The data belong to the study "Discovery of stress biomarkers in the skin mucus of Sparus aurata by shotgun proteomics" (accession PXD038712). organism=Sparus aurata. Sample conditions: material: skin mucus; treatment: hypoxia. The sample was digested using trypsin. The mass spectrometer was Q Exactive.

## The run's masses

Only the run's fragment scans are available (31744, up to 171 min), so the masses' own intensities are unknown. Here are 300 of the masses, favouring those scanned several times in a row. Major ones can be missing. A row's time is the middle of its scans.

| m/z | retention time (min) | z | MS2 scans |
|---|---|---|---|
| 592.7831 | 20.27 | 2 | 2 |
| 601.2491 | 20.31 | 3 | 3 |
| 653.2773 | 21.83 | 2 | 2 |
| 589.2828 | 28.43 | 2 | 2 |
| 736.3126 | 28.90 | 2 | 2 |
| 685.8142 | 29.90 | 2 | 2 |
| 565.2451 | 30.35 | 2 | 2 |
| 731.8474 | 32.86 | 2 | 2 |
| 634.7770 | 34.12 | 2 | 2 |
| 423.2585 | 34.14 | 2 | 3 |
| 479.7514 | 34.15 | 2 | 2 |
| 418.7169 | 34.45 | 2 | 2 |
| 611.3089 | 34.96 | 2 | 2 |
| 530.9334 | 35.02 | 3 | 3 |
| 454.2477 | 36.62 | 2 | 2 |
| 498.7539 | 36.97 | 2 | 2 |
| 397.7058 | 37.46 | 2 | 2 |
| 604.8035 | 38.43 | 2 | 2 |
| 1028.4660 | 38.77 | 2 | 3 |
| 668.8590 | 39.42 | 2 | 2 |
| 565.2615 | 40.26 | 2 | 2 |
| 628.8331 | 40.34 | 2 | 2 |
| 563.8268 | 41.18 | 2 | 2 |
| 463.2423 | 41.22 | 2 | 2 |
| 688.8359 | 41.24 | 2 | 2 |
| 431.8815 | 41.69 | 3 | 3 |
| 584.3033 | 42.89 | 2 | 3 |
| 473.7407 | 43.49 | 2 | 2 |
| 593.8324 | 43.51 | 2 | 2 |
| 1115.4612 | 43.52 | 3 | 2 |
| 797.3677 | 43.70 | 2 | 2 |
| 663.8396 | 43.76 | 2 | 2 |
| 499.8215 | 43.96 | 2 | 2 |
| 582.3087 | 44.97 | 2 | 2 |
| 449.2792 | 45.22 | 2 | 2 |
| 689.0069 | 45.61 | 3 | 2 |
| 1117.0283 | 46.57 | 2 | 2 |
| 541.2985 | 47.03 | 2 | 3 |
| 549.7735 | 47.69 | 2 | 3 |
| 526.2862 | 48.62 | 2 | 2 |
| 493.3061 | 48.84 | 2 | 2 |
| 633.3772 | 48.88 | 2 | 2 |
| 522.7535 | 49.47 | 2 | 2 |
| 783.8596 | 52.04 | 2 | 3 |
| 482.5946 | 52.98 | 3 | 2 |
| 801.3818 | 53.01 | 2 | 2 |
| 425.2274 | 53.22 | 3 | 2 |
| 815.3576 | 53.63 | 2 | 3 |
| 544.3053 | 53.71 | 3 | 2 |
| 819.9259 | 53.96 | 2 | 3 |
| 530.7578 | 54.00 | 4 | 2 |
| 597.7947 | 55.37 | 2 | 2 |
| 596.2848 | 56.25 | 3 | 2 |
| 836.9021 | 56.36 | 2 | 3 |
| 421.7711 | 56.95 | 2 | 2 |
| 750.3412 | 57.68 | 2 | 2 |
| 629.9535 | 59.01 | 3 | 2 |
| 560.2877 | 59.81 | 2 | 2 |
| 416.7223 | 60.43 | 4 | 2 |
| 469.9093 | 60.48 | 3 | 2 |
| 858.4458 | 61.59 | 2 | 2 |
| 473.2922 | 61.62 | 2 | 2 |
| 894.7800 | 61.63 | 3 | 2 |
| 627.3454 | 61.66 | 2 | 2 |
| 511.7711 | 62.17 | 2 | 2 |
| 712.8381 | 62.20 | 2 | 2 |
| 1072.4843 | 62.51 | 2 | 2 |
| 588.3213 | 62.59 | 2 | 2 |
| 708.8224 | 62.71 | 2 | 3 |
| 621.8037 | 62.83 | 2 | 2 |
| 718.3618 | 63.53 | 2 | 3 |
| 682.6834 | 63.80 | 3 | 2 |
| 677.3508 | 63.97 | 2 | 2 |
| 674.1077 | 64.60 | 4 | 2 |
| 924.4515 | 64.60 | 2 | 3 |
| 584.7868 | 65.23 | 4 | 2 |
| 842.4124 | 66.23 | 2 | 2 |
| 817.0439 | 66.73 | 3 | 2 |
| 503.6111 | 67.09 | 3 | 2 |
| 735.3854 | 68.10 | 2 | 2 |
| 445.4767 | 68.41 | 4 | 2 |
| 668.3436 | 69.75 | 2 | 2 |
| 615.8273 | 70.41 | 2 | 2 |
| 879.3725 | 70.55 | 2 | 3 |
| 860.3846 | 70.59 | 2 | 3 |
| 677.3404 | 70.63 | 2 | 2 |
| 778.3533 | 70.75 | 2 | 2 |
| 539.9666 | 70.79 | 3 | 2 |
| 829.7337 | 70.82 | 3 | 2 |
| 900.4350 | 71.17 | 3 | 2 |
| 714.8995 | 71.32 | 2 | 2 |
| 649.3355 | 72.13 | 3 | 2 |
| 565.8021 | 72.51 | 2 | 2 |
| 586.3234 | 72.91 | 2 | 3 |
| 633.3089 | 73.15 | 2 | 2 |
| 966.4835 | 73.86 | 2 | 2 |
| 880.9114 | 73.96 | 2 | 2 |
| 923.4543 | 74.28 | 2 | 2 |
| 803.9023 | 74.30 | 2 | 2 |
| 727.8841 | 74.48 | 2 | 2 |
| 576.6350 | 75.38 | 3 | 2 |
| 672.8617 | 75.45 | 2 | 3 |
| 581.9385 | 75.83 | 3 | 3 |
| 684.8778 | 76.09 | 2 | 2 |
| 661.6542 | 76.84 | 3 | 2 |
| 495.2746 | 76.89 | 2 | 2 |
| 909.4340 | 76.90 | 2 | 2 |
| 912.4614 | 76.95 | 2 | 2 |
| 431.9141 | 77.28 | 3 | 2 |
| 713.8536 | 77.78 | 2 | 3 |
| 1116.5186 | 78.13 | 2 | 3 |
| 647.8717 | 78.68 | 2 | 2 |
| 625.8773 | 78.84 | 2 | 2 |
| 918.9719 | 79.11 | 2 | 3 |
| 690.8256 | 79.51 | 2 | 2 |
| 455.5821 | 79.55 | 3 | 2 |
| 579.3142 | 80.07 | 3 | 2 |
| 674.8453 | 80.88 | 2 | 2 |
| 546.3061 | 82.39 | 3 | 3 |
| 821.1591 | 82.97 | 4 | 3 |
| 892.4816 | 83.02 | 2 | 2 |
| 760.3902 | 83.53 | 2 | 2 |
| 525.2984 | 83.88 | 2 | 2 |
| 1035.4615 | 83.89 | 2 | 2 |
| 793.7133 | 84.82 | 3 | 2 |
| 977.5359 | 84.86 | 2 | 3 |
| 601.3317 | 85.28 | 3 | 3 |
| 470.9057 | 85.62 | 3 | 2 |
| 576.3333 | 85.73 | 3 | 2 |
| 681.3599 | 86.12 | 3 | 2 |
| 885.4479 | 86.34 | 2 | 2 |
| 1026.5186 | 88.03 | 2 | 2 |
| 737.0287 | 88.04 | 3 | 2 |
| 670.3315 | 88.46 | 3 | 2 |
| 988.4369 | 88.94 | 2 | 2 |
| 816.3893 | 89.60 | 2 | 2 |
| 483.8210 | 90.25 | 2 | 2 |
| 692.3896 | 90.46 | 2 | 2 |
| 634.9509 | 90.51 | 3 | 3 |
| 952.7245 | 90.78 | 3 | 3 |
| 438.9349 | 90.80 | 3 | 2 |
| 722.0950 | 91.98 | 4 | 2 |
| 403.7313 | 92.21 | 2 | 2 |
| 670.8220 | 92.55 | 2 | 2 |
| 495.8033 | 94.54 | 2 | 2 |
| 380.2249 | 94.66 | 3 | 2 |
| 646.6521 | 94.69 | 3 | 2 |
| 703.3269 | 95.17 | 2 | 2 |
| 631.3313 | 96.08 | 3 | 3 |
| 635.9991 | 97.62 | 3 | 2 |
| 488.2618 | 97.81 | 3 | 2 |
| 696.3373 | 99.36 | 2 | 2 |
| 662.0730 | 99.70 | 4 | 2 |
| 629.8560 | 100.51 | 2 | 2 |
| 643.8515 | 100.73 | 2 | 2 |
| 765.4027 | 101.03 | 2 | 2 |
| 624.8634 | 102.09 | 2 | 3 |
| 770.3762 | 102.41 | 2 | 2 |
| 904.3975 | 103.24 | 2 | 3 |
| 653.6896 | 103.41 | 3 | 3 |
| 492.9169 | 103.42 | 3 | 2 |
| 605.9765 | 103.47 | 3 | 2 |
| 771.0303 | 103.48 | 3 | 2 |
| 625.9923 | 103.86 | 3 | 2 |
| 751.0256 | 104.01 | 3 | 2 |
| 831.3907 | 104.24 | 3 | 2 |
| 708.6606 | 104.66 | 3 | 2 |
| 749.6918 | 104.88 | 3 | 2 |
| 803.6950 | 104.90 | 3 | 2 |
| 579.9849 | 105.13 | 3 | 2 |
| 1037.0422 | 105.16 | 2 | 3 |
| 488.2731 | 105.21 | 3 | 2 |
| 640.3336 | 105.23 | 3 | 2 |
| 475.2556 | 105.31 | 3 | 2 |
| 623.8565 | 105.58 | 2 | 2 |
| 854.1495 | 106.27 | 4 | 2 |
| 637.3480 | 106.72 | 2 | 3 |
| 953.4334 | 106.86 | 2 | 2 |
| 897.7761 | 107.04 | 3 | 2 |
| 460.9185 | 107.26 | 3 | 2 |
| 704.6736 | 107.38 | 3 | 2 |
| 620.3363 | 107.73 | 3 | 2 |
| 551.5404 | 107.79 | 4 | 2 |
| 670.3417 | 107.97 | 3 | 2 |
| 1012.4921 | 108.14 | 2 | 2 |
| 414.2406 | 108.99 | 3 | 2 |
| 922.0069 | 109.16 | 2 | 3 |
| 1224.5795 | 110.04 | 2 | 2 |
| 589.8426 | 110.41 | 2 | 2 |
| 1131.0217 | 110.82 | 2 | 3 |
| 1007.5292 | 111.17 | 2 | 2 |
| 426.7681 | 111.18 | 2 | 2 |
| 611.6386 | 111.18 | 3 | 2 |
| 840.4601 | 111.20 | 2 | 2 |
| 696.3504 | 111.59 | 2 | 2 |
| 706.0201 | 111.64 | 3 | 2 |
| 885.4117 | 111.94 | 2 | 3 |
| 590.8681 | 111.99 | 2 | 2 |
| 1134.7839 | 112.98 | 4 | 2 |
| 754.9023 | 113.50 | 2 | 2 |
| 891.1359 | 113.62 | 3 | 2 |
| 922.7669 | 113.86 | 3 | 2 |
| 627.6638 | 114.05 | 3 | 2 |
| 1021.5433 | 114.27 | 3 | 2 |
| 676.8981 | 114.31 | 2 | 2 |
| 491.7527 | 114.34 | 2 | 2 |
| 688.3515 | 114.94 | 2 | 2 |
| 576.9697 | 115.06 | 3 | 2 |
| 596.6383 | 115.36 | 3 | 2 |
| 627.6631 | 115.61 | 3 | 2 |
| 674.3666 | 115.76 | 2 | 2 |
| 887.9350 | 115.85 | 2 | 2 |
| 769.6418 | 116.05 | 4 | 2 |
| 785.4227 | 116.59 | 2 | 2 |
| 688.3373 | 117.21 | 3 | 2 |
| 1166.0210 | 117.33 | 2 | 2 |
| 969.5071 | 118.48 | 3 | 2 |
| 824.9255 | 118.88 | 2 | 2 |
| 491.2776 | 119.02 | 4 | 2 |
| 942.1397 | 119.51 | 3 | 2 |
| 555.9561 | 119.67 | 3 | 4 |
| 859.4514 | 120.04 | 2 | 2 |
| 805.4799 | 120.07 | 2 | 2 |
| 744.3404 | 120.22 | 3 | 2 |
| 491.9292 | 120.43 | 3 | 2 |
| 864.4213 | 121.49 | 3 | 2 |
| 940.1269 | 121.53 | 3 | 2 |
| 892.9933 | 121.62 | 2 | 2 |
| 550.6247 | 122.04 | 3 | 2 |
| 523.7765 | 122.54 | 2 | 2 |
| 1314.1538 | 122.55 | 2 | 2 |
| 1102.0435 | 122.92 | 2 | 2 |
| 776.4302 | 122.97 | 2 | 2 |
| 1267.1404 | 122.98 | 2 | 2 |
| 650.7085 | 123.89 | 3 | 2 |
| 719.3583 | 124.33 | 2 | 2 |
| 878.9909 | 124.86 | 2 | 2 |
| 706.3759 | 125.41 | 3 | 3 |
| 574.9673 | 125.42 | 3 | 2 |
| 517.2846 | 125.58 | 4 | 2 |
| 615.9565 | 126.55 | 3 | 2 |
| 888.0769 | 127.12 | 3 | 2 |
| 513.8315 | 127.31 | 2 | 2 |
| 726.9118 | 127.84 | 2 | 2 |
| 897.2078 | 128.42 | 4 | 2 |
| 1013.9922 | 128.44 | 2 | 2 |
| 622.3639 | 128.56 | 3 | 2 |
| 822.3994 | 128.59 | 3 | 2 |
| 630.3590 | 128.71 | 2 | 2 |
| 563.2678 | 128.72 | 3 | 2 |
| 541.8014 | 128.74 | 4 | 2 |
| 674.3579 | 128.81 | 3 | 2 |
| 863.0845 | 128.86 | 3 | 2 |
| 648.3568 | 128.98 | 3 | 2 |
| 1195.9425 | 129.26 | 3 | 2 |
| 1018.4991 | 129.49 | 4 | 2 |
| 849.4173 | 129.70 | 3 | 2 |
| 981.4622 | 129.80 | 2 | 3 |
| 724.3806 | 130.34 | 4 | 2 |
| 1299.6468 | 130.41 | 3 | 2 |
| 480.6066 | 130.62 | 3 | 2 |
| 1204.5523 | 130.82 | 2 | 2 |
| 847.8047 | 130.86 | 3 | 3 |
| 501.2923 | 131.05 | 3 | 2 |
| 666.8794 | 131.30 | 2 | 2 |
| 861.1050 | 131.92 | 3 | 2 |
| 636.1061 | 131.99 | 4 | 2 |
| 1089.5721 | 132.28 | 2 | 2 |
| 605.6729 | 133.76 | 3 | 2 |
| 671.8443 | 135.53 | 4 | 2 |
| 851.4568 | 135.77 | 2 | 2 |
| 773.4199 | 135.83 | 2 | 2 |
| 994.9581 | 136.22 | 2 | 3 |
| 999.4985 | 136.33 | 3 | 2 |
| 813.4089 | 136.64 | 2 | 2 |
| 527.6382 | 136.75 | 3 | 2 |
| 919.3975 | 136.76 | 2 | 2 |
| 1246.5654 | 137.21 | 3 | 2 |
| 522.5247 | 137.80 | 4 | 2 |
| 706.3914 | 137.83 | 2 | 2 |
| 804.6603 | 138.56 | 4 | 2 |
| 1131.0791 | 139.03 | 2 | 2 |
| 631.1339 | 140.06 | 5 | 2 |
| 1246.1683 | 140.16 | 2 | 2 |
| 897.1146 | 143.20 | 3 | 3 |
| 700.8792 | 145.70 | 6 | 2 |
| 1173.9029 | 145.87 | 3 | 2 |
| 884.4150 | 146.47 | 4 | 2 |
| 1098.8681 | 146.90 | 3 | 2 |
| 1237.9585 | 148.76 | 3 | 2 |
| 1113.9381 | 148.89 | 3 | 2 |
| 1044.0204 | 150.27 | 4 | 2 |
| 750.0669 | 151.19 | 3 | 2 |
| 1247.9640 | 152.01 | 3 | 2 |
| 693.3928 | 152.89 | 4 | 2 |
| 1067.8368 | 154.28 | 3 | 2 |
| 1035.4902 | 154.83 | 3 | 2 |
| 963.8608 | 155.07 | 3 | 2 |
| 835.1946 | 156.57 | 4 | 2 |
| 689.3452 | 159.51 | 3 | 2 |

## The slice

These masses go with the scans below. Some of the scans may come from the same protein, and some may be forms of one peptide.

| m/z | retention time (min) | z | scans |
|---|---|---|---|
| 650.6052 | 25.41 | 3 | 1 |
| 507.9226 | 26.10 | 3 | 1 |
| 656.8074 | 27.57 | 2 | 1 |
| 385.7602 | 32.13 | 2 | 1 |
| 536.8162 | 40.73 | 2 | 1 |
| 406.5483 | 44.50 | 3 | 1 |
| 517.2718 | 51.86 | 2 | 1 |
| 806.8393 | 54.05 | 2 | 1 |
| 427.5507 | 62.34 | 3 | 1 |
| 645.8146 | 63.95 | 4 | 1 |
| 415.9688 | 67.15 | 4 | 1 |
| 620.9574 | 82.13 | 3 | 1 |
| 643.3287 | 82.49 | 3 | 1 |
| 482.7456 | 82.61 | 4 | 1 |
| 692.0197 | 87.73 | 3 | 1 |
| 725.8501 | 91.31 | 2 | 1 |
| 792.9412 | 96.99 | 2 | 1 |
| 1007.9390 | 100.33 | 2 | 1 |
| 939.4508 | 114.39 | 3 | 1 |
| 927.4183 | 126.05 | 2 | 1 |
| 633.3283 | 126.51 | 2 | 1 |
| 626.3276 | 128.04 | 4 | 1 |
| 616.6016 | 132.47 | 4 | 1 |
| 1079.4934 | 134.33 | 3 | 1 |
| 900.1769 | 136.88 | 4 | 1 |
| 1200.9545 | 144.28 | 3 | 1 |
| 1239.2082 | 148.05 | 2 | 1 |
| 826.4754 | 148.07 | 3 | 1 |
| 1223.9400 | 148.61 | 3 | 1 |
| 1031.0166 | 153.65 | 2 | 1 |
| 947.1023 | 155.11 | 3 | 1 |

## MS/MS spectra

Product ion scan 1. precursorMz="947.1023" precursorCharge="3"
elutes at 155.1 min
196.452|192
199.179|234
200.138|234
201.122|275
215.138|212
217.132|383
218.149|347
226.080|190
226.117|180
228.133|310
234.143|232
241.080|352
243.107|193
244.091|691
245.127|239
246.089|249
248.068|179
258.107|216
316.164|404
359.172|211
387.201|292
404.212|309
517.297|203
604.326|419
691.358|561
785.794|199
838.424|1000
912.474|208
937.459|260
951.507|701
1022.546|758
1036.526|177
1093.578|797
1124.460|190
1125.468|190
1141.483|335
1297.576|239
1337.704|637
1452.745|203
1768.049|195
Candidates:
* (ac)-TDQGNNNQNISC(cam)NPFAALFSSLADAK | strong
From: Ubiquitin conjugation factor E4 A (UBE4A, A0A671X1A6)
Peak assignments:
ion	m/z
y(2)-H2O+	200.138
y(2)-NH3+	201.122
internal PF-CO	217.132
y(2)+	218.149
internal NI	228.133
b(2)-H2O+	241.080
internal NQ	243.107
internal DQ	244.091
internal PF	245.127
internal SC(cam)	248.068
internal ADA	258.107
internal PFA	316.164
internal NPF	359.172
internal PFAA	387.201
y(4)+	404.212
y(5)+	517.297
y(6)+	604.326
y(7)+	691.358
y(8)+	838.424
y(9)+	951.507
y(10)+	1022.546
y(11)+	1093.578
b(10)-NH3+	1124.460
b(10)-NH3+ 13C	1125.468
b(10)+	1141.483
y(13)+	1337.704

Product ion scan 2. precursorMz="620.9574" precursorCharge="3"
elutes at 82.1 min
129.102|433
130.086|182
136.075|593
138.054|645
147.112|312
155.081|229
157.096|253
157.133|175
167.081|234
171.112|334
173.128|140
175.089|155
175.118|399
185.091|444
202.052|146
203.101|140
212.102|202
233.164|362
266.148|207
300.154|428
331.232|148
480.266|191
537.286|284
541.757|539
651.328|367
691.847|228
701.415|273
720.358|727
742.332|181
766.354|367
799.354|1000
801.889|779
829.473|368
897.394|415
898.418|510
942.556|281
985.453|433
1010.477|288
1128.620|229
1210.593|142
Candidates: unidentified

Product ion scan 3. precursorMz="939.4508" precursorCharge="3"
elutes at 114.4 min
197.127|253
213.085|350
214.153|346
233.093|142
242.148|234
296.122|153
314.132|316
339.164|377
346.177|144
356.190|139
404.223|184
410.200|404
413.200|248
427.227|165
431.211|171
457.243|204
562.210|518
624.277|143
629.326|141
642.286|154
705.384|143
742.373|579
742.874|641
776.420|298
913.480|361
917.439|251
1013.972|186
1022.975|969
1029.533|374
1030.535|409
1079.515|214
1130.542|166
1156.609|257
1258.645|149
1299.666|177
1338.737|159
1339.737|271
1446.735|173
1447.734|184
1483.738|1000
Candidates:
* QLNAMTLPDFSDPETGSVHATSIAASR | strong
From: Tetratricopeptide repeat protein 7B (TTC7B, A0A671XLS7)
Peak assignments:
ion	m/z
internal PD	213.085
a(2)+	214.153
internal MT	233.093
b(2)+	242.148
b(3)-NH3+	339.164
internal MTL	346.177
b(3)+	356.190
y(4)+	404.223
b(4)-NH3+	410.200
b(4)+	427.227
y(9)++	457.243
internal PDFSD	562.210
y(13)++	629.326
b(6)-NH3+	642.286
y(7)+	705.384
y(15)++	742.373
y(15)++ 13C	742.874
y(8)+	776.420
y(9)+	913.480
y(20)-H2O++	1013.972
y(20)++	1022.975
y(21)++	1079.515
y(12)+	1156.609
y(15)+	1483.738

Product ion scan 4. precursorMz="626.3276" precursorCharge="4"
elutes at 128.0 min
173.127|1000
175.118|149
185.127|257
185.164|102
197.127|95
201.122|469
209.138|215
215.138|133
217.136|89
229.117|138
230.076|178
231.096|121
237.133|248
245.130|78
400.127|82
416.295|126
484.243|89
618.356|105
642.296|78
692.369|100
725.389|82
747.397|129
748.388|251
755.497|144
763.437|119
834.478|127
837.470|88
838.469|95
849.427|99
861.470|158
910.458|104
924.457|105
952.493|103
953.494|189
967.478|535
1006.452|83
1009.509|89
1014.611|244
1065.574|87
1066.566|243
Candidates:
* SLVGEDNVHTALSLVGYESDLRK | strong
From: Structural maintenance of chromosomes protein (SMC2, A0A671YH47)
Peak assignments:
ion	m/z
a(2)+	173.127
internal AL	185.127
b(2)+	201.122
internal VH-CO	209.138
internal DL	229.117
internal DN	230.076
internal VH	237.133
y(3)+	416.295
y(8)++	484.243
y(5)+	618.356
y(6)+	747.397
y(7)+	910.458
y(8)+	967.478

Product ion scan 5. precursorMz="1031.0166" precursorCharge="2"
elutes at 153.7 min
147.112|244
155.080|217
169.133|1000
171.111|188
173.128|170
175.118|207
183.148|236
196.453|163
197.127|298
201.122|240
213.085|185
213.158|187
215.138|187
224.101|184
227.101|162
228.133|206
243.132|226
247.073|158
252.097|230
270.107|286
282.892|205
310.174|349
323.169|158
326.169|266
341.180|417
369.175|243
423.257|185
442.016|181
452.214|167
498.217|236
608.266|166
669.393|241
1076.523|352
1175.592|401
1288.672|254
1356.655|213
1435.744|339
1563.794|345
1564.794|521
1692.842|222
Candidates: no reliable match

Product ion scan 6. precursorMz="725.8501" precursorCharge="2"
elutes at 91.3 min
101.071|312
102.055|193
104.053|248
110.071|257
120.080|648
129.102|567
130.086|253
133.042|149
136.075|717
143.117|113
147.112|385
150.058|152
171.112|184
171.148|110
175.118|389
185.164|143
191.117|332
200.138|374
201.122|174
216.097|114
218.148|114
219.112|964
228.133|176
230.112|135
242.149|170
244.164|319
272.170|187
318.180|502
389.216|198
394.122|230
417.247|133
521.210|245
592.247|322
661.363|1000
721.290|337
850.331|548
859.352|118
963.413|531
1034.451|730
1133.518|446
Candidates:
* AFVVALEEAGC(cam)ER | very strong
From: RNA helicase (IFIH1, A0A671Y2L6)
Peak assignments:
ion	m/z
E immonium	102.055
F immonium	120.080
C(cam) immonium	133.042
internal VA-CO	143.117
internal VA	171.112
y(1)+	175.118
a(2)+	191.117
b(2)+	219.112
b(3)+	318.180
b(4)+	417.247
y(4)+	521.210
y(5)+	592.247
y(6)+	721.290
y(7)+	850.331
y(8)+	963.413
y(9)+	1034.451
y(10)+	1133.518

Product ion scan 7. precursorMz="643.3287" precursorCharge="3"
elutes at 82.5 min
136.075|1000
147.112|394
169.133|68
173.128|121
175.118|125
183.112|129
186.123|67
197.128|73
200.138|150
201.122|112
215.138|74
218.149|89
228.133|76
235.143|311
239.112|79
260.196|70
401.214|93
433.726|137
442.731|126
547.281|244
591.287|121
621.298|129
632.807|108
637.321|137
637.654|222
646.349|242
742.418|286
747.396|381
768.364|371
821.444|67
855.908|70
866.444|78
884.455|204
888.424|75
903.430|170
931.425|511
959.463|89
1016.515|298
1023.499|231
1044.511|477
Candidates:
* DRYSVFYIHTVGGTNAK | very strong
From: Serine protease (A0A671UG54)
Peak assignments:
ion	m/z
Y immonium	136.075
y(1)+	147.112
y(2)-H2O+	200.138
y(2)-NH3+	201.122
y(2)+	218.149
internal HT	239.112
y(9)-H2O++	433.726
y(9)++	442.731
y(6)+	547.281
b(9)++	591.287
b(5)+	621.298
b(10)-H2O++	632.807
precursor-H2O+++	637.321
precursor-NH3+++	637.654
y(7)+	646.349
y(8)+	747.396
b(6)+	768.364
b(15)++	855.908
y(9)-H2O+	866.444
y(9)+	884.455
a(7)+	903.430
b(7)+	931.425
a(8)+	1016.515
b(8)+	1044.511

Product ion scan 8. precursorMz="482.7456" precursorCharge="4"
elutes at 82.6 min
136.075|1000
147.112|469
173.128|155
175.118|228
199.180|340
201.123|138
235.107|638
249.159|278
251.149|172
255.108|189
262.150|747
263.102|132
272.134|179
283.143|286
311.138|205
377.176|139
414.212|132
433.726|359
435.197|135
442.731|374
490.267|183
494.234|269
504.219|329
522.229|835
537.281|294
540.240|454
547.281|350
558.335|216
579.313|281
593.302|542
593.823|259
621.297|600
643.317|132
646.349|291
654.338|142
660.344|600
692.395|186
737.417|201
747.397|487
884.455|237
The same neutral mass as scan 7, at another charge and at about the same time. The peaks in common include that scan's b(5)+, y(1)+, y(6)+, y(7)+, y(8)+, y(9)+ and y(9)++.
Candidates:
* DRYSVFYIHTVGGTNAK | very strong
From: Serine protease (A0A671UG54)
Peak assignments:
ion	m/z
Y immonium	136.075
y(1)+	147.112
y(2)-NH3+	201.123
internal IH	251.149
b(2)-NH3+	255.108
b(2)+	272.134
internal FY-CO	283.143
internal FY	311.138
internal YIH	414.212
y(9)-H2O++	433.726
b(3)+	435.197
y(9)++	442.731
a(4)+	494.234
b(4)-H2O+	504.219
b(4)+	522.229
y(6)+	547.281
a(5)+	593.302
b(5)+	621.297
y(7)+	646.349
y(12)++	654.338
y(8)+	747.397
y(9)+	884.455

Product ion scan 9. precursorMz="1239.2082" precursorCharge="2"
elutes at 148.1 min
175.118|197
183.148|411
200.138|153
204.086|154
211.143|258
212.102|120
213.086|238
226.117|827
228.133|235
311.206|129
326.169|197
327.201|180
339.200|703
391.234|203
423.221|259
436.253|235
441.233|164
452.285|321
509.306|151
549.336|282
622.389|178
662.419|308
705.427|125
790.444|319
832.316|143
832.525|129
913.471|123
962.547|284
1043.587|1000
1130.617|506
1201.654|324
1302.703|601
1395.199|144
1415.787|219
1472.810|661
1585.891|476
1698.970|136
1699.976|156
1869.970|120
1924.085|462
Candidates:
* ETLPLPQILGLTASPGVGGATILMK | very strong
From: RNA helicase (IFIH1, A0A671Y2L6)
Peak assignments:
ion	m/z
internal LP-CO	183.148
internal LP	211.143
b(2)-H2O+	213.086
internal PQ	226.117
b(3)-H2O+	326.169
internal LPQ	339.200
y(3)+	391.234
b(4)-H2O+	423.221
internal PLPQ	436.253
b(4)+	441.233
internal LPQI	452.285
internal PQILG	509.306
internal PLPQI	549.336
internal PQILGL	622.389
internal PLPQIL	662.419
y(8)+	790.444
y(20)++	962.547
y(11)+	1043.587
y(12)+	1130.617
y(13)+	1201.654
y(14)+	1302.703
y(15)+	1415.787
y(16)+	1472.810
y(17)+	1585.891
y(18)+	1698.970
y(18)+ 13C	1699.976
y(20)+	1924.085

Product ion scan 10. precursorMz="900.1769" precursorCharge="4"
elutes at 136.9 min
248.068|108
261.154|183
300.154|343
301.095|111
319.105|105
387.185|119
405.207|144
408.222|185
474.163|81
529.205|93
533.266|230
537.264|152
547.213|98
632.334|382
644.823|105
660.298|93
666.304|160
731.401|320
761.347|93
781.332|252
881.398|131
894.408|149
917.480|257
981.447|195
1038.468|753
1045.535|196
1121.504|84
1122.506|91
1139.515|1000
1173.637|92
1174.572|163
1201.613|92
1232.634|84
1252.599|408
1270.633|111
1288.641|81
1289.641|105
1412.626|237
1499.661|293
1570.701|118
Candidates:
* IMNAIHAHAELSPTC(cam)DLGSQNYEQWVVQTER | strong
From: RNA helicase (IFIH1, A0A671Y2L6)
Peak assignments:
ion	m/z
y(3)+	405.207
internal PTC(cam)D	474.163
y(4)+	533.266
y(5)+	632.334
b(12)++	644.823
y(6)+	731.401
b(16)++	881.398
b(24)+++	894.408
y(7)+	917.480
y(8)+	1045.535
b(21)-NH3++	1122.506
y(9)+	1174.572
b(11)+	1201.613
b(12)-H2O+	1270.633
b(12)+	1288.641
b(12)+ 13C	1289.641

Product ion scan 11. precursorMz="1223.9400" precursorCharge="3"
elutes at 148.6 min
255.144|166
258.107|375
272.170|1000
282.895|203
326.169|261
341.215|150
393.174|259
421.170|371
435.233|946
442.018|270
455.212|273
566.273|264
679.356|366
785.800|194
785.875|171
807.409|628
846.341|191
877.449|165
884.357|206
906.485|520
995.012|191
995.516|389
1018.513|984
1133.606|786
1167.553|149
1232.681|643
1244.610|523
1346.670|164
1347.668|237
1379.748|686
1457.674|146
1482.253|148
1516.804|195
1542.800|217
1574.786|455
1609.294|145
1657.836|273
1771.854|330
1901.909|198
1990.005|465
Candidates:
* AADYIQDKLPEPEVEAENDYFVNLVQLMYPR | strong
From: RNA helicase (IFIH1, A0A671Y2L6)
Peak assignments:
ion	m/z
y(2)-NH3+	255.144
b(3)+	258.107
y(2)+	272.170
internal PEV	326.169
internal LVQ	341.215
a(4)+	393.174
b(4)+	421.170
y(3)+	435.233
internal EPEV	455.212
y(4)+	566.273
y(5)+	679.356
y(6)+	807.409
y(7)+	906.485
b(9)+	1018.513
y(9)+	1133.606
y(10)+	1232.681
b(11)+	1244.610
y(11)+	1379.748
y(12)+	1542.800
y(13)+	1657.836

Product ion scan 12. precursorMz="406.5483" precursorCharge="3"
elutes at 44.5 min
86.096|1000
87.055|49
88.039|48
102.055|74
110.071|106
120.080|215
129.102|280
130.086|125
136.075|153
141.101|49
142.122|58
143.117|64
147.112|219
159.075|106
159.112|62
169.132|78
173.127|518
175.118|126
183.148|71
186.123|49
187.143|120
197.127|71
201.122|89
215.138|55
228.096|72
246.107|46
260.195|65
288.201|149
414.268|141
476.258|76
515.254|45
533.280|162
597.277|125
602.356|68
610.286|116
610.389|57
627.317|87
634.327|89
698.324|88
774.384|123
Candidates:
* VSSAVFSHDLR | moderate
From: Chromodomain-helicase-DNA-binding protein 1-like (CHD1L, A0A671WCL4), if the peptide is right
Peak assignments:
ion	m/z
L/I immonium	86.096
D immonium	88.039
H immonium	110.071
F immonium	120.080
a(2)+	159.112
y(1)+	175.118
internal SSA-H2O	228.096
internal SSA	246.107
y(2)+	288.201
y(5)-NH3+	610.286
y(5)+	627.317
y(6)+	774.384

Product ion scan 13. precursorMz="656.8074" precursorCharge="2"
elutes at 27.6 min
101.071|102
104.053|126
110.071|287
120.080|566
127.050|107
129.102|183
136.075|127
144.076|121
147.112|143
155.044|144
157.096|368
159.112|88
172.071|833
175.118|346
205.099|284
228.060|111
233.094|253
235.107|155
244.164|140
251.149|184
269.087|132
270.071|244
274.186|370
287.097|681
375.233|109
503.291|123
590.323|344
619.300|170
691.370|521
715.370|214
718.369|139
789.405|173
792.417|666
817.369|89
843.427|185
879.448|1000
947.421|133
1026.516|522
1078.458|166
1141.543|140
Candidates:
* NGDFRWFENK | weak
* NGDRFWFENK | very weak
Peak assignments (best match):
ion	m/z
F immonium	120.080
y(1)-H2O+	129.102
a(2)+	144.076
y(1)+	147.112
b(2)-NH3+	155.044
b(2)+	172.071
b(3)-H2O+	269.087
b(3)-NH3+	270.071
b(3)+	287.097
internal RWFE	619.300
y(6)+	879.448
y(7)+	1026.516
y(8)+	1141.543

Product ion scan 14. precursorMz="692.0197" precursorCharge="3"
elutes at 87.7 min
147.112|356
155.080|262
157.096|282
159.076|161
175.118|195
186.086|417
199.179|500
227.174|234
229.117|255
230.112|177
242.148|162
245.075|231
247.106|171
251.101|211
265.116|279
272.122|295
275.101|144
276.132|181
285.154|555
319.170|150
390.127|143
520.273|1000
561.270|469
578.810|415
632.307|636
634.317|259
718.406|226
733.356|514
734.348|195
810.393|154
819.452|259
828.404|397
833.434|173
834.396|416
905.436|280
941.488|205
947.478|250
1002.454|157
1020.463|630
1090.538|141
Candidates:
* LLTQADGEIIDATTANQGSR | very strong
From: RNA helicase (IFIH1, A0A671Y2L6)
Peak assignments:
ion	m/z
y(1)+	175.118
internal AN	186.086
a(2)+	199.179
b(2)+	227.174
internal ID	229.117
internal TQ	230.112
y(3)+	319.170
y(5)+	561.270
y(6)+	632.307
y(7)+	733.356
b(8)-H2O+	810.393
b(8)+	828.404
y(8)+	834.396
y(9)+	905.436
b(9)+	941.488
y(10)-H2O+	1002.454
y(10)+	1020.463

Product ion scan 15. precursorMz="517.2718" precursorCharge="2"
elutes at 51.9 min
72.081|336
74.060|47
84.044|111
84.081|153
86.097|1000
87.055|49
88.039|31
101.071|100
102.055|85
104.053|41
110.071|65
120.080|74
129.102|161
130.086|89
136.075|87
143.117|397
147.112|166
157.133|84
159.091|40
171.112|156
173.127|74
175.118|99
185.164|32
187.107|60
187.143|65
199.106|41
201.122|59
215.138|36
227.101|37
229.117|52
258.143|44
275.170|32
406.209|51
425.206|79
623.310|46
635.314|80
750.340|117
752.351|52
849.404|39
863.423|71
Candidates:
* GLLDTQMQK | very strong
From: Spliceosome associated factor 1, recruiter of U4/U6.U5 tri-snRNP (sart1, A0A671YAQ5)
Peak assignments:
ion	m/z
T immonium	74.060
Q-NH3 immonium	84.044
K-NH3 immonium	84.081
L/I immonium	86.097
D immonium	88.039
Q immonium	101.071
M immonium	104.053
y(1)-H2O+	129.102
y(1)-NH3+	130.086
a(2)+	143.117
y(1)+	147.112
b(2)+	171.112
internal LD-CO	201.122
internal LD	229.117
y(2)-NH3+	258.143
y(2)+	275.170
y(3)+	406.209
y(5)+	635.314
y(6)+	750.340
y(7)+	863.423

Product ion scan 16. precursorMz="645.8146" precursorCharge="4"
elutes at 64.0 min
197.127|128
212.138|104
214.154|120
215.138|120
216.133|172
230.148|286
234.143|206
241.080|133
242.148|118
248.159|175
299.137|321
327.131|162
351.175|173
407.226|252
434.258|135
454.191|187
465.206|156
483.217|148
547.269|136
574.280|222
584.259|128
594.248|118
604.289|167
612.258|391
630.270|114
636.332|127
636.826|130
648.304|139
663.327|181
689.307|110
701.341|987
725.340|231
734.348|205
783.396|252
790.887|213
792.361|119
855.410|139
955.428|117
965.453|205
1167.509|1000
Candidates:
* ENKEELQELATKPDYENDSLSK | very strong
From: RNA helicase (IFIH1, A0A671Y2L6)
Peak assignments:
ion	m/z
internal TK-H2O	212.138
internal LQ-CO	214.154
y(2)-H2O+	216.133
internal TK	230.148
y(2)+	234.143
internal LQ	242.148
y(4)+	434.258
b(4)-H2O+	483.217
y(10)++	584.259
b(5)-H2O+	612.258
b(5)+	630.270
y(11)++	648.304
y(6)+	663.327
b(6)-H2O+	725.340
y(13)++	734.348
y(14)++	790.887
y(7)+	792.361
y(15)++	855.410
y(8)+	955.428
y(10)+	1167.509

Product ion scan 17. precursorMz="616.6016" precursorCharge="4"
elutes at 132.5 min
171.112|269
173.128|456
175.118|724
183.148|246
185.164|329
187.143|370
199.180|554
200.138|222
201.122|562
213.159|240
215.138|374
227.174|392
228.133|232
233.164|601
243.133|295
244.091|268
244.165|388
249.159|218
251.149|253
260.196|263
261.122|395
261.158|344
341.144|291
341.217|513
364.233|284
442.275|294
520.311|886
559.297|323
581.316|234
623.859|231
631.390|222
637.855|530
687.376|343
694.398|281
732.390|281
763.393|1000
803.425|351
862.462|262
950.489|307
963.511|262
Candidates:
* IIHTDIKPENILLTVNEPYIK | very strong
From: non-specific serine/threonine protein kinase (srpk1b, A0A671WD50)
Peak assignments:
ion	m/z
a(2)+	199.180
b(2)+	227.174
y(2)+	260.196
internal PEN	341.144
internal NIL	341.217
b(3)+	364.233
y(4)+	520.311
b(10)++	581.316
b(11)++	637.855
b(12)++	694.398
y(6)+	763.393
y(7)+	862.462
y(8)+	963.511

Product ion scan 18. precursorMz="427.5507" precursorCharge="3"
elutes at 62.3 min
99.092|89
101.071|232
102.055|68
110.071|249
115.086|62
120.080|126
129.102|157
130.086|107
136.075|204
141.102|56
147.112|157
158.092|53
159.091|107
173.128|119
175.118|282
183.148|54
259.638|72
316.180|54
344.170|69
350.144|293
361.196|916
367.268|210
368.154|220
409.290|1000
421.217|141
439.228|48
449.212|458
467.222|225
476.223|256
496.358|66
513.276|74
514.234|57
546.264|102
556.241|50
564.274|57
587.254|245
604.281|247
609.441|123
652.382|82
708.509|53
Candidates:
* ETHVPLQDWR | very strong
From: L-glutamate gamma-semialdehyde dehydrogenase (ALDH4A1, A0A671VPN3)
Peak assignments:
ion	m/z
Q immonium	101.071
a(1)+	102.055
H immonium	110.071
y(1)-NH3+	158.092
W immonium	159.091
y(1)+	175.118
y(2)-NH3+	344.170
b(3)-H2O+	350.144
y(2)+	361.196
b(3)+	368.154
a(4)+	439.228
b(4)-H2O+	449.212
b(4)+	467.222
y(3)+	476.223
b(5)-H2O+	546.264
b(5)+	564.274
y(4)-NH3+	587.254
y(4)+	604.281

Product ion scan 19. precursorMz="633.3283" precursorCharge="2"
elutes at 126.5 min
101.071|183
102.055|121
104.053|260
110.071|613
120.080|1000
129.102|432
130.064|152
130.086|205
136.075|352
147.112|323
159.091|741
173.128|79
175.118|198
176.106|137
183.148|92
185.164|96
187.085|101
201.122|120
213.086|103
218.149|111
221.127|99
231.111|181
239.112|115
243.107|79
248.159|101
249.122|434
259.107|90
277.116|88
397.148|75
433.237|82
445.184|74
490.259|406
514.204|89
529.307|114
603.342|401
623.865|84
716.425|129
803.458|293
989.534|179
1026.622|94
Candidates:
* EFWSLLGGQTK | very strong
From: Supervillin d (svild, A0A671UP99)
Peak assignments:
ion	m/z
Q immonium	101.071
a(1)+	102.055
F immonium	120.080
y(1)-H2O+	129.102
y(1)-NH3+	130.086
y(1)+	147.112
W immonium	159.091
internal SL-CO	173.128
internal SL	201.122
internal GGQ	243.107
y(2)+	248.159
a(2)+	249.122
b(2)-H2O+	259.107
b(2)+	277.116
y(4)+	433.237
b(3)-H2O+	445.184
y(5)+	490.259
y(6)+	603.342
y(7)+	716.425
y(8)+	803.458
y(9)+	989.534

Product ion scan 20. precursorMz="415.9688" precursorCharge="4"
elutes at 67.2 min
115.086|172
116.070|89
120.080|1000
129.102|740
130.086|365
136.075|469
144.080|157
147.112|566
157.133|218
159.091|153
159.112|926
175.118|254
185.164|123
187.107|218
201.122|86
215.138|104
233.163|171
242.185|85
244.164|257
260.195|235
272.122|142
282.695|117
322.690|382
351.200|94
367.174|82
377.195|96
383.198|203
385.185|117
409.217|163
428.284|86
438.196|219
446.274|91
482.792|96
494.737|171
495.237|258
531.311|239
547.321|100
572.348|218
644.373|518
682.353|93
Candidates:
* IEDRKEDPFGDVIK | strong
From: RNA helicase (IFIH1, A0A671Y2L6)
Peak assignments:
ion	m/z
F immonium	120.080
y(1)-H2O+	129.102
y(1)-NH3+	130.086
y(1)+	147.112
a(2)+	215.138
y(2)-H2O+	242.185
y(2)+	260.195
internal GDV	272.122
b(6)-H2O++	377.195
y(10)+++	383.198
y(5)+	531.311

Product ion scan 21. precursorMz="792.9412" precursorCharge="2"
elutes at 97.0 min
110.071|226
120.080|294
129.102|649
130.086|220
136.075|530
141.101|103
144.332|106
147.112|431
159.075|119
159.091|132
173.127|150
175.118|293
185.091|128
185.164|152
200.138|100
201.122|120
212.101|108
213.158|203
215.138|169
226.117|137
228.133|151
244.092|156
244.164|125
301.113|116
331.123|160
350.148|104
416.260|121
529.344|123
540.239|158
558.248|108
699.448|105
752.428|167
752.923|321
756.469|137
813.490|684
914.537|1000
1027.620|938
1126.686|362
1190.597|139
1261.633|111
Candidates:
* GTGDQVLTGGAVIQLR | very strong
From: Complement C1q A chain (C1QA, A0A671UFN8)
Peak assignments:
ion	m/z
b(2)+	159.075
y(1)+	175.118
internal VL-CO	185.164
internal QV-CO	200.138
internal VL	213.158
internal LT	215.138
internal QV	228.133
internal DQ	244.092
internal GDQ	301.113
b(4)+	331.123
y(3)+	416.260
y(4)+	529.344
b(6)-H2O+	540.239
b(6)+	558.248
y(6)+	699.448
y(7)+	756.469
y(8)+	813.490
y(9)+	914.537
y(10)+	1027.620
y(11)+	1126.686

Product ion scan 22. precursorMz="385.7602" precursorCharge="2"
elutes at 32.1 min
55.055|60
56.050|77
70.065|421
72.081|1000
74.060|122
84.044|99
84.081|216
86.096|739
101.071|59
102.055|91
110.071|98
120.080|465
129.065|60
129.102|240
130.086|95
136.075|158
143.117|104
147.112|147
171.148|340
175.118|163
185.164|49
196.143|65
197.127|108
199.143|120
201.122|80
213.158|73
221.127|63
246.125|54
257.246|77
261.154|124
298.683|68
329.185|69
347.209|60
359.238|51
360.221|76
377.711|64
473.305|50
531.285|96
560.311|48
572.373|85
Candidates:
* VVVLVNK | very strong
From: RNA helicase (IFIH1, A0A671Y2L6)
Peak assignments:
ion	m/z
V immonium	72.081
K-NH3 immonium	84.081
L/I immonium	86.096
y(1)-H2O+	129.102
y(1)-NH3+	130.086
y(1)+	147.112
a(2)+	171.148
internal VL-CO	185.164
b(2)+	199.143
internal VL	213.158
y(2)+	261.154
y(3)+	360.221
y(4)+	473.305
y(5)+	572.373

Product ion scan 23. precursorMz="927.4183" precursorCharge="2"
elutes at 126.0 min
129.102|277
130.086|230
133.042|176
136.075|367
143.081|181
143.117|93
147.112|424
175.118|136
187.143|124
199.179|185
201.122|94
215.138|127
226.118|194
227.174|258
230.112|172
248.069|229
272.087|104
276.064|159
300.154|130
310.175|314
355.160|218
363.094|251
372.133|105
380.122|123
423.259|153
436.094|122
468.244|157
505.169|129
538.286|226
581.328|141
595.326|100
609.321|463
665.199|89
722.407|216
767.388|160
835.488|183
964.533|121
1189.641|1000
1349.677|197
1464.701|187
Candidates:
* AASC(cam)DC(cam)PQELIADLYK | strong
From: RNA helicase (IFIH1, A0A671Y2L6)
Peak assignments:
ion	m/z
y(1)-H2O+	129.102
y(1)-NH3+	130.086
C(cam) immonium	133.042
Y immonium	136.075
b(2)+	143.081
y(1)+	147.112
internal LI-CO	199.179
internal PQ	226.118
internal LI	227.174
b(3)+	230.112
internal SC(cam)	248.069
internal C(cam)D	276.064
internal IAD	300.154
y(2)+	310.175
internal PQE	355.160
internal SC(cam)D	363.094
b(4)-H2O+	372.133
y(3)+	423.259
internal C(cam)DC(cam)	436.094
internal PQEL	468.244
b(5)+	505.169
y(4)+	538.286
internal PQELI	581.328
y(10)++	595.326
y(5)+	609.321
b(6)+	665.199
y(6)+	722.407
y(7)+	835.488
y(8)+	964.533
y(10)+	1189.641
y(11)+	1349.677
y(12)+	1464.701

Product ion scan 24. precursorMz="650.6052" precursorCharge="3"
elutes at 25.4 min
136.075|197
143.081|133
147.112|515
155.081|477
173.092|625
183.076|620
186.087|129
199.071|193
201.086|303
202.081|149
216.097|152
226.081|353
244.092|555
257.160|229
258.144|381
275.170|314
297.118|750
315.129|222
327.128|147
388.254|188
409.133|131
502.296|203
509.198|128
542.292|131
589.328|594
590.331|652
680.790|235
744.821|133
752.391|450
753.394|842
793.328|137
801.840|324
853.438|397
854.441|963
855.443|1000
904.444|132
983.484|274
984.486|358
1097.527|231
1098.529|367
Candidates:
* QSDGDGGGGGEEGGGSSSSLPR | weak
From: Ataxin 2-like (atxn2l, A0A671VTM2), if the peptide is right
Peak assignments:
ion	m/z
b(2)-NH3+	199.071
b(2)+	216.097
y(5)-NH3+	542.292
y(19)-NH3++	801.840
y(10)+	904.444

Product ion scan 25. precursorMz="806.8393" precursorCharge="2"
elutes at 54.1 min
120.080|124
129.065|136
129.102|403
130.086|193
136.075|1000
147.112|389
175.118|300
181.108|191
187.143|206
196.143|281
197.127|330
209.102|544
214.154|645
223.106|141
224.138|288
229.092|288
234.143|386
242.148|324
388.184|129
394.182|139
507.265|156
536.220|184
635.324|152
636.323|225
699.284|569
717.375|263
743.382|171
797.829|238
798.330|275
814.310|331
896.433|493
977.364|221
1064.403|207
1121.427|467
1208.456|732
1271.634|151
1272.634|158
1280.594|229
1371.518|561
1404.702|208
Candidates:
* QLYSGSYDYSNC(cam)R | very strong
From: Supervillin d (svild, A0A671UP99)
Peak assignments:
ion	m/z
Y immonium	136.075
y(1)+	175.118
a(2)+	214.154
b(2)-H2O+	224.138
b(2)+	242.148
b(3)-NH3+	388.184
y(4)+	536.220
y(5)+	699.284
precursor-H2O++	797.829
precursor-H2O++ 13C	798.330
y(6)+	814.310
y(7)+	977.364
y(8)+	1064.403
y(9)+	1121.427
y(10)+	1208.456
y(11)+	1371.518
Probably co-isolated: HAGQLQFNPSEAVSK [z=2] - y(1)+ 147.112, b(2)+ 209.102, y(2)+ 234.143, b(4)+ 394.182, b(5)+ 507.265, b(6)+ 635.324, y(7)+ 717.375, b(8)+ 896.433, b(12)+ 1280.594, y(13)+ 1404.702

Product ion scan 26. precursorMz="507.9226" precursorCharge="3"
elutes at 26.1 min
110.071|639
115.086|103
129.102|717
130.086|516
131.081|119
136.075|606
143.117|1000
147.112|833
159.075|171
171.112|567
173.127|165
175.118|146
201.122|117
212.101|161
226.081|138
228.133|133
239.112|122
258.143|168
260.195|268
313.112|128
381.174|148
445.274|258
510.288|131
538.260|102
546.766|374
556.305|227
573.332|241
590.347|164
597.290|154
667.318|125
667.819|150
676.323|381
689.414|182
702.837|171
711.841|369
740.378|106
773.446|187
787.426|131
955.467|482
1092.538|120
Candidates:
* VASATHSQTESYLK | very strong
From: Pre-mRNA-splicing factor 18 (PRPF18, A0A671Y6Q3)
Peak assignments:
ion	m/z
H immonium	110.071
y(1)-H2O+	129.102
y(1)-NH3+	130.086
internal AS-CO	131.081
Y immonium	136.075
a(2)+	143.117
y(1)+	147.112
internal AS	159.075
b(2)+	171.112
internal TH	239.112
b(3)+	258.143
y(2)+	260.195
y(4)+	510.288
y(9)++	546.766
y(10)++	597.290
y(12)-H2O++	667.318
y(12)-H2O++ 13C	667.819
y(12)++	676.323
y(13)-H2O++	702.837
y(13)++	711.841
y(6)+	740.378
y(8)+	955.467

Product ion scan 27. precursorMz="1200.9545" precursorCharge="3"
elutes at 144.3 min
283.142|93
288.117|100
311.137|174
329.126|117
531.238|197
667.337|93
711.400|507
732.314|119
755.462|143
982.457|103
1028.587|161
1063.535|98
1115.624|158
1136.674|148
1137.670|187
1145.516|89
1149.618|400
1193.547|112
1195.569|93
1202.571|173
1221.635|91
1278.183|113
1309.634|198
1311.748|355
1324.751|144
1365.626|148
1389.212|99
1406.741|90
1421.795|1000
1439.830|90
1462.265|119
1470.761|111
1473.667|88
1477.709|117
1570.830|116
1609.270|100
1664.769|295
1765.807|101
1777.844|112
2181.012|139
Candidates:
* LPLHTAPAGYQC(cam)PAC(cam)QGPLFPPSNLASPIADVLK | weak
From: Zinc finger protein-like 1 (ZFPL1, A0A671U7U6), if the peptide is right
Peak assignments:
ion	m/z
internal C(cam)PA	329.126
y(14)++	711.400
y(7)+	755.462
b(12)+	1309.634
y(13)+	1324.751
y(14)+	1421.795
b(14)+	1477.709
b(16)+	1765.807

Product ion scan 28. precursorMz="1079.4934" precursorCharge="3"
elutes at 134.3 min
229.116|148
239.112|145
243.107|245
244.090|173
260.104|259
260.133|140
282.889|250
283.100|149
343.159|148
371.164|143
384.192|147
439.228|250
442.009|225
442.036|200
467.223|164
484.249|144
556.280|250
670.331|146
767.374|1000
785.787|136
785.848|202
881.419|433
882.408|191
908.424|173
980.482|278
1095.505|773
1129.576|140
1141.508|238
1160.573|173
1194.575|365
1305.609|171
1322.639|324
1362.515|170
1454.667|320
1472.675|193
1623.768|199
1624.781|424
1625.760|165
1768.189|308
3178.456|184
Candidates:
* AGNQLNNGWGDGGN(deam)AWGLMQVDVNPNGGGHTK | weak
* AGNQLNN(deam)GWGDGGNAWGLMQVDVNPNGGGHTK | very weak
* AGNQLNNGWGDGGNAWGLMQ(deam)VDVNPNGGGHTK | very weak
* AGNQLNNGWGDGGNAWGLMQVDVNPNGGGHTK via the M+1 peak | very weak
From: Lysozyme g (LOC115585860, A0A671VMJ6)
Peak assignments (best match):
ion	m/z
internal HT	239.112
b(3)+	243.107
internal GN(deam)A	244.090
internal MQ	260.104
internal QVD	343.159
b(4)+	371.164
y(8)++	384.192
b(5)-NH3+	467.223
b(5)+	484.249
y(6)+	556.280
y(7)+	670.331
y(8)+	767.374
y(9)+	881.419
y(10)+	980.482
y(11)+	1095.505
y(23)++	1141.508
y(12)+	1194.575
y(13)-NH3+	1305.609
y(13)+	1322.639
y(16)+	1623.768

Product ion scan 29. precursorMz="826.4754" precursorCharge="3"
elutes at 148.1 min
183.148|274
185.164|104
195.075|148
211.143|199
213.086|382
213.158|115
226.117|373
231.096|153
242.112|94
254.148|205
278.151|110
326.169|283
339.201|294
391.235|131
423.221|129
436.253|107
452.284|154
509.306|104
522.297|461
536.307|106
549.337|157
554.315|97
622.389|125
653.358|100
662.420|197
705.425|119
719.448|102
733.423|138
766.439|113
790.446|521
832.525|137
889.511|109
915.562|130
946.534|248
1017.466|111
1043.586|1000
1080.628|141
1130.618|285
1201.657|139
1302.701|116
The same neutral mass as scan 9, at another charge and at about the same time. Recurring here: that scan's y(3)+, y(8)+, y(11)+, y(12)+, y(13)+ and y(14)+.
Candidates:
* ETLPLPQILGLTASPGVGGATILMK | very strong
From: RNA helicase (IFIH1, A0A671Y2L6)
Peak assignments:
ion	m/z
internal LP-CO	183.148
internal LP	211.143
b(2)-H2O+	213.086
internal PQ	226.117
b(2)+	231.096
internal SPG	242.112
internal PGV	254.148
y(2)+	278.151
b(3)-H2O+	326.169
internal LPQ	339.201
y(3)+	391.235
b(4)-H2O+	423.221
y(9)-H2O++	436.253
internal LPQI	452.284
internal PQILG	509.306
y(11)++	522.297
b(5)-H2O+	536.307
internal PLPQI	549.337
b(5)+	554.315
internal PQILGL	622.389
internal PLPQIL	662.420
y(7)+	733.423
y(8)+	790.446
y(9)+	889.511
y(10)+	946.534
y(11)+	1043.586
y(12)+	1130.618
y(13)+	1201.657
y(14)+	1302.701

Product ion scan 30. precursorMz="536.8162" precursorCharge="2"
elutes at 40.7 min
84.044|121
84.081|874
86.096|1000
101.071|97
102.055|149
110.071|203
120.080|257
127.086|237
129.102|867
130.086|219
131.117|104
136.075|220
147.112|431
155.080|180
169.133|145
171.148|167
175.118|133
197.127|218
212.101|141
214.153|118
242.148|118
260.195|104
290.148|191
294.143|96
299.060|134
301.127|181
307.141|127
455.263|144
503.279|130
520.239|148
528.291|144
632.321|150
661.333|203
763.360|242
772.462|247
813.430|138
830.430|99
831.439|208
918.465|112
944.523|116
Candidates:
* KLEEEALLK | very strong
From: Spliceosome associated factor 1, recruiter of U4/U6.U5 tri-snRNP (sart1, A0A671YAQ5)
Peak assignments:
ion	m/z
E-H2O immonium	84.044
K-NH3 immonium	84.081
L/I immonium	86.096
E immonium	102.055
y(1)-H2O+	129.102
y(1)-NH3+	130.086
y(1)+	147.112
y(2)+	260.195
b(7)+	813.430
y(7)+	831.439
y(8)+	944.523

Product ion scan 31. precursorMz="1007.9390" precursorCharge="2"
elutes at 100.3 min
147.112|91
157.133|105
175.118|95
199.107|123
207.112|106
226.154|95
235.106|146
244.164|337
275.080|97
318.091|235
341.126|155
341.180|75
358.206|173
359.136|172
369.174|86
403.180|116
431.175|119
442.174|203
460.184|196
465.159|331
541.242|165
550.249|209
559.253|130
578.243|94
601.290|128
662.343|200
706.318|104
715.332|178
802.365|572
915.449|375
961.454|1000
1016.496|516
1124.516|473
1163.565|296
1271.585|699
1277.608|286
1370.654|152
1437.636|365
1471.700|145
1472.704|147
Candidates:
* FSDDLC(cam)NFTLSNNENPK | strong
From: a variant or close relative of Serine protease (A0A671UG54)
Peak assignments:
ion	m/z
y(1)+	147.112
a(2)+	207.112
y(2)-H2O+	226.154
b(2)+	235.106
y(2)+	244.164
internal C(cam)N	275.080
internal SDD	318.091
y(3)-NH3+	341.180
y(3)+	358.206
internal SDDL	431.175
b(4)+	465.159
a(5)+	550.249
b(5)+	578.243
y(5)+	601.290
y(6)+	715.332
y(7)+	802.365
y(8)+	915.449
y(9)+	1016.496
y(10)+	1163.565
y(11)+	1277.608
y(12)+	1437.636

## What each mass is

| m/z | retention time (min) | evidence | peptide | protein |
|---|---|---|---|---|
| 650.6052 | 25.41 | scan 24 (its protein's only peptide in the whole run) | QSDGDGGGGGEEGGGSSSSLPR (uncertain) | atxn2l, if the peptide is right (rests on one peptide) |
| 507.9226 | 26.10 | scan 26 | VASATHSQTESYLK | PRPF18 |
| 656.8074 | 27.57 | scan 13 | NGDFRWFENK (uncertain) | - |
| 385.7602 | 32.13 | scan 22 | VVVLVNK | IFIH1 |
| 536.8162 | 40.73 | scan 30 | KLEEEALLK | sart1 |
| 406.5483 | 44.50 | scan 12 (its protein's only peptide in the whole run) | VSSAVFSHDLR (uncertain) | CHD1L, if the peptide is right (rests on one peptide) |
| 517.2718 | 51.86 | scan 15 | GLLDTQMQK | sart1 |
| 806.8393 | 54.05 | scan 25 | QLYSGSYDYSNC(cam)R | svild |
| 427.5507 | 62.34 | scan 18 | ETHVPLQDWR | ALDH4A1 |
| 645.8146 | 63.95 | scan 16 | ENKEELQELATKPDYENDSLSK | IFIH1 |
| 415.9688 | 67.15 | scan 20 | IEDRKEDPFGDVIK | IFIH1 |
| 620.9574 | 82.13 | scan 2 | unlabelled | - |
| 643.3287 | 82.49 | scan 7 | DRYSVFYIHTVGGTNAK | Serine protease (A0A671UG54) |
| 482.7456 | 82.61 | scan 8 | DRYSVFYIHTVGGTNAK | Serine protease (A0A671UG54) |
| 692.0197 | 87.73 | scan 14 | LLTQADGEIIDATTANQGSR | IFIH1 |
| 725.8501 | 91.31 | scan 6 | AFVVALEEAGC(cam)ER | IFIH1 |
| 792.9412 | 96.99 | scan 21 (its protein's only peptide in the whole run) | GTGDQVLTGGAVIQLR | C1QA (rests on one peptide) |
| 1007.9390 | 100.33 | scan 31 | FSDDLC(cam)NFTLSNNENPK | a variant or close relative of Serine protease (A0A671UG54) |
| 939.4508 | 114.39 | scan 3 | QLNAMTLPDFSDPETGSVHATSIAASR | TTC7B |
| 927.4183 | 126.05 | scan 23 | AASC(cam)DC(cam)PQELIADLYK | IFIH1 |
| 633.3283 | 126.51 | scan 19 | EFWSLLGGQTK | svild |
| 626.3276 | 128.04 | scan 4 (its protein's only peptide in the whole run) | SLVGEDNVHTALSLVGYESDLRK | SMC2 (rests on one peptide) |
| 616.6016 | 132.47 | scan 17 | IIHTDIKPENILLTVNEPYIK | srpk1b |
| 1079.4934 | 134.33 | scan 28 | AGNQLNNGWGDGGN(deam)AWGLMQVDVNPNGGGHTK (modification uncertain) | Lysozyme g (A0A671VMJ6) |
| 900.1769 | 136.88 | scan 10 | IMNAIHAHAELSPTC(cam)DLGSQNYEQWVVQTER | IFIH1 |
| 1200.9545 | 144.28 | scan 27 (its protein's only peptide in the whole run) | LPLHTAPAGYQC(cam)PAC(cam)QGPLFPPSNLASPIADVLK (uncertain) | ZFPL1, if the peptide is right (rests on one peptide) |
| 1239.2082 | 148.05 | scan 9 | ETLPLPQILGLTASPGVGGATILMK | IFIH1 |
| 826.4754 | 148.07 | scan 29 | ETLPLPQILGLTASPGVGGATILMK | IFIH1 |
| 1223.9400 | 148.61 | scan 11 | AADYIQDKLPEPEVEAENDYFVNLVQLMYPR | IFIH1 |
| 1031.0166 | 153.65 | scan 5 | unlabelled | - |
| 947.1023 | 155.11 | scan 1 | (ac)-TDQGNNNQNISC(cam)NPFAALFSSLADAK | UBE4A |

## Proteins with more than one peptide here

- Scans 6, 9, 10, 11, 14, 16, 20, 22, 23 and 29: 9 peptides of RNA helicase (IFIH1, A0A671Y2L6). These scans cover residues 77-120, 138-157, 231-246, 333-339, 451-475, 511-524, 526-556 and 630-651 of its 979 residues.
- Scans 7, 8 and 31: 2 peptides of Serine protease (A0A671UG54) or of its close relatives.
- Scans 15 and 30: 2 peptides of Spliceosome associated factor 1, recruiter of U4/U6.U5 tri-snRNP (sart1, A0A671YAQ5). These scans cover residues 632-640 and 732-740 of its 783 residues.
- Scans 19 and 25: 2 peptides of Supervillin d (svild, A0A671UP99). These scans cover residues 807-817 and 900-912 of its 1491 residues.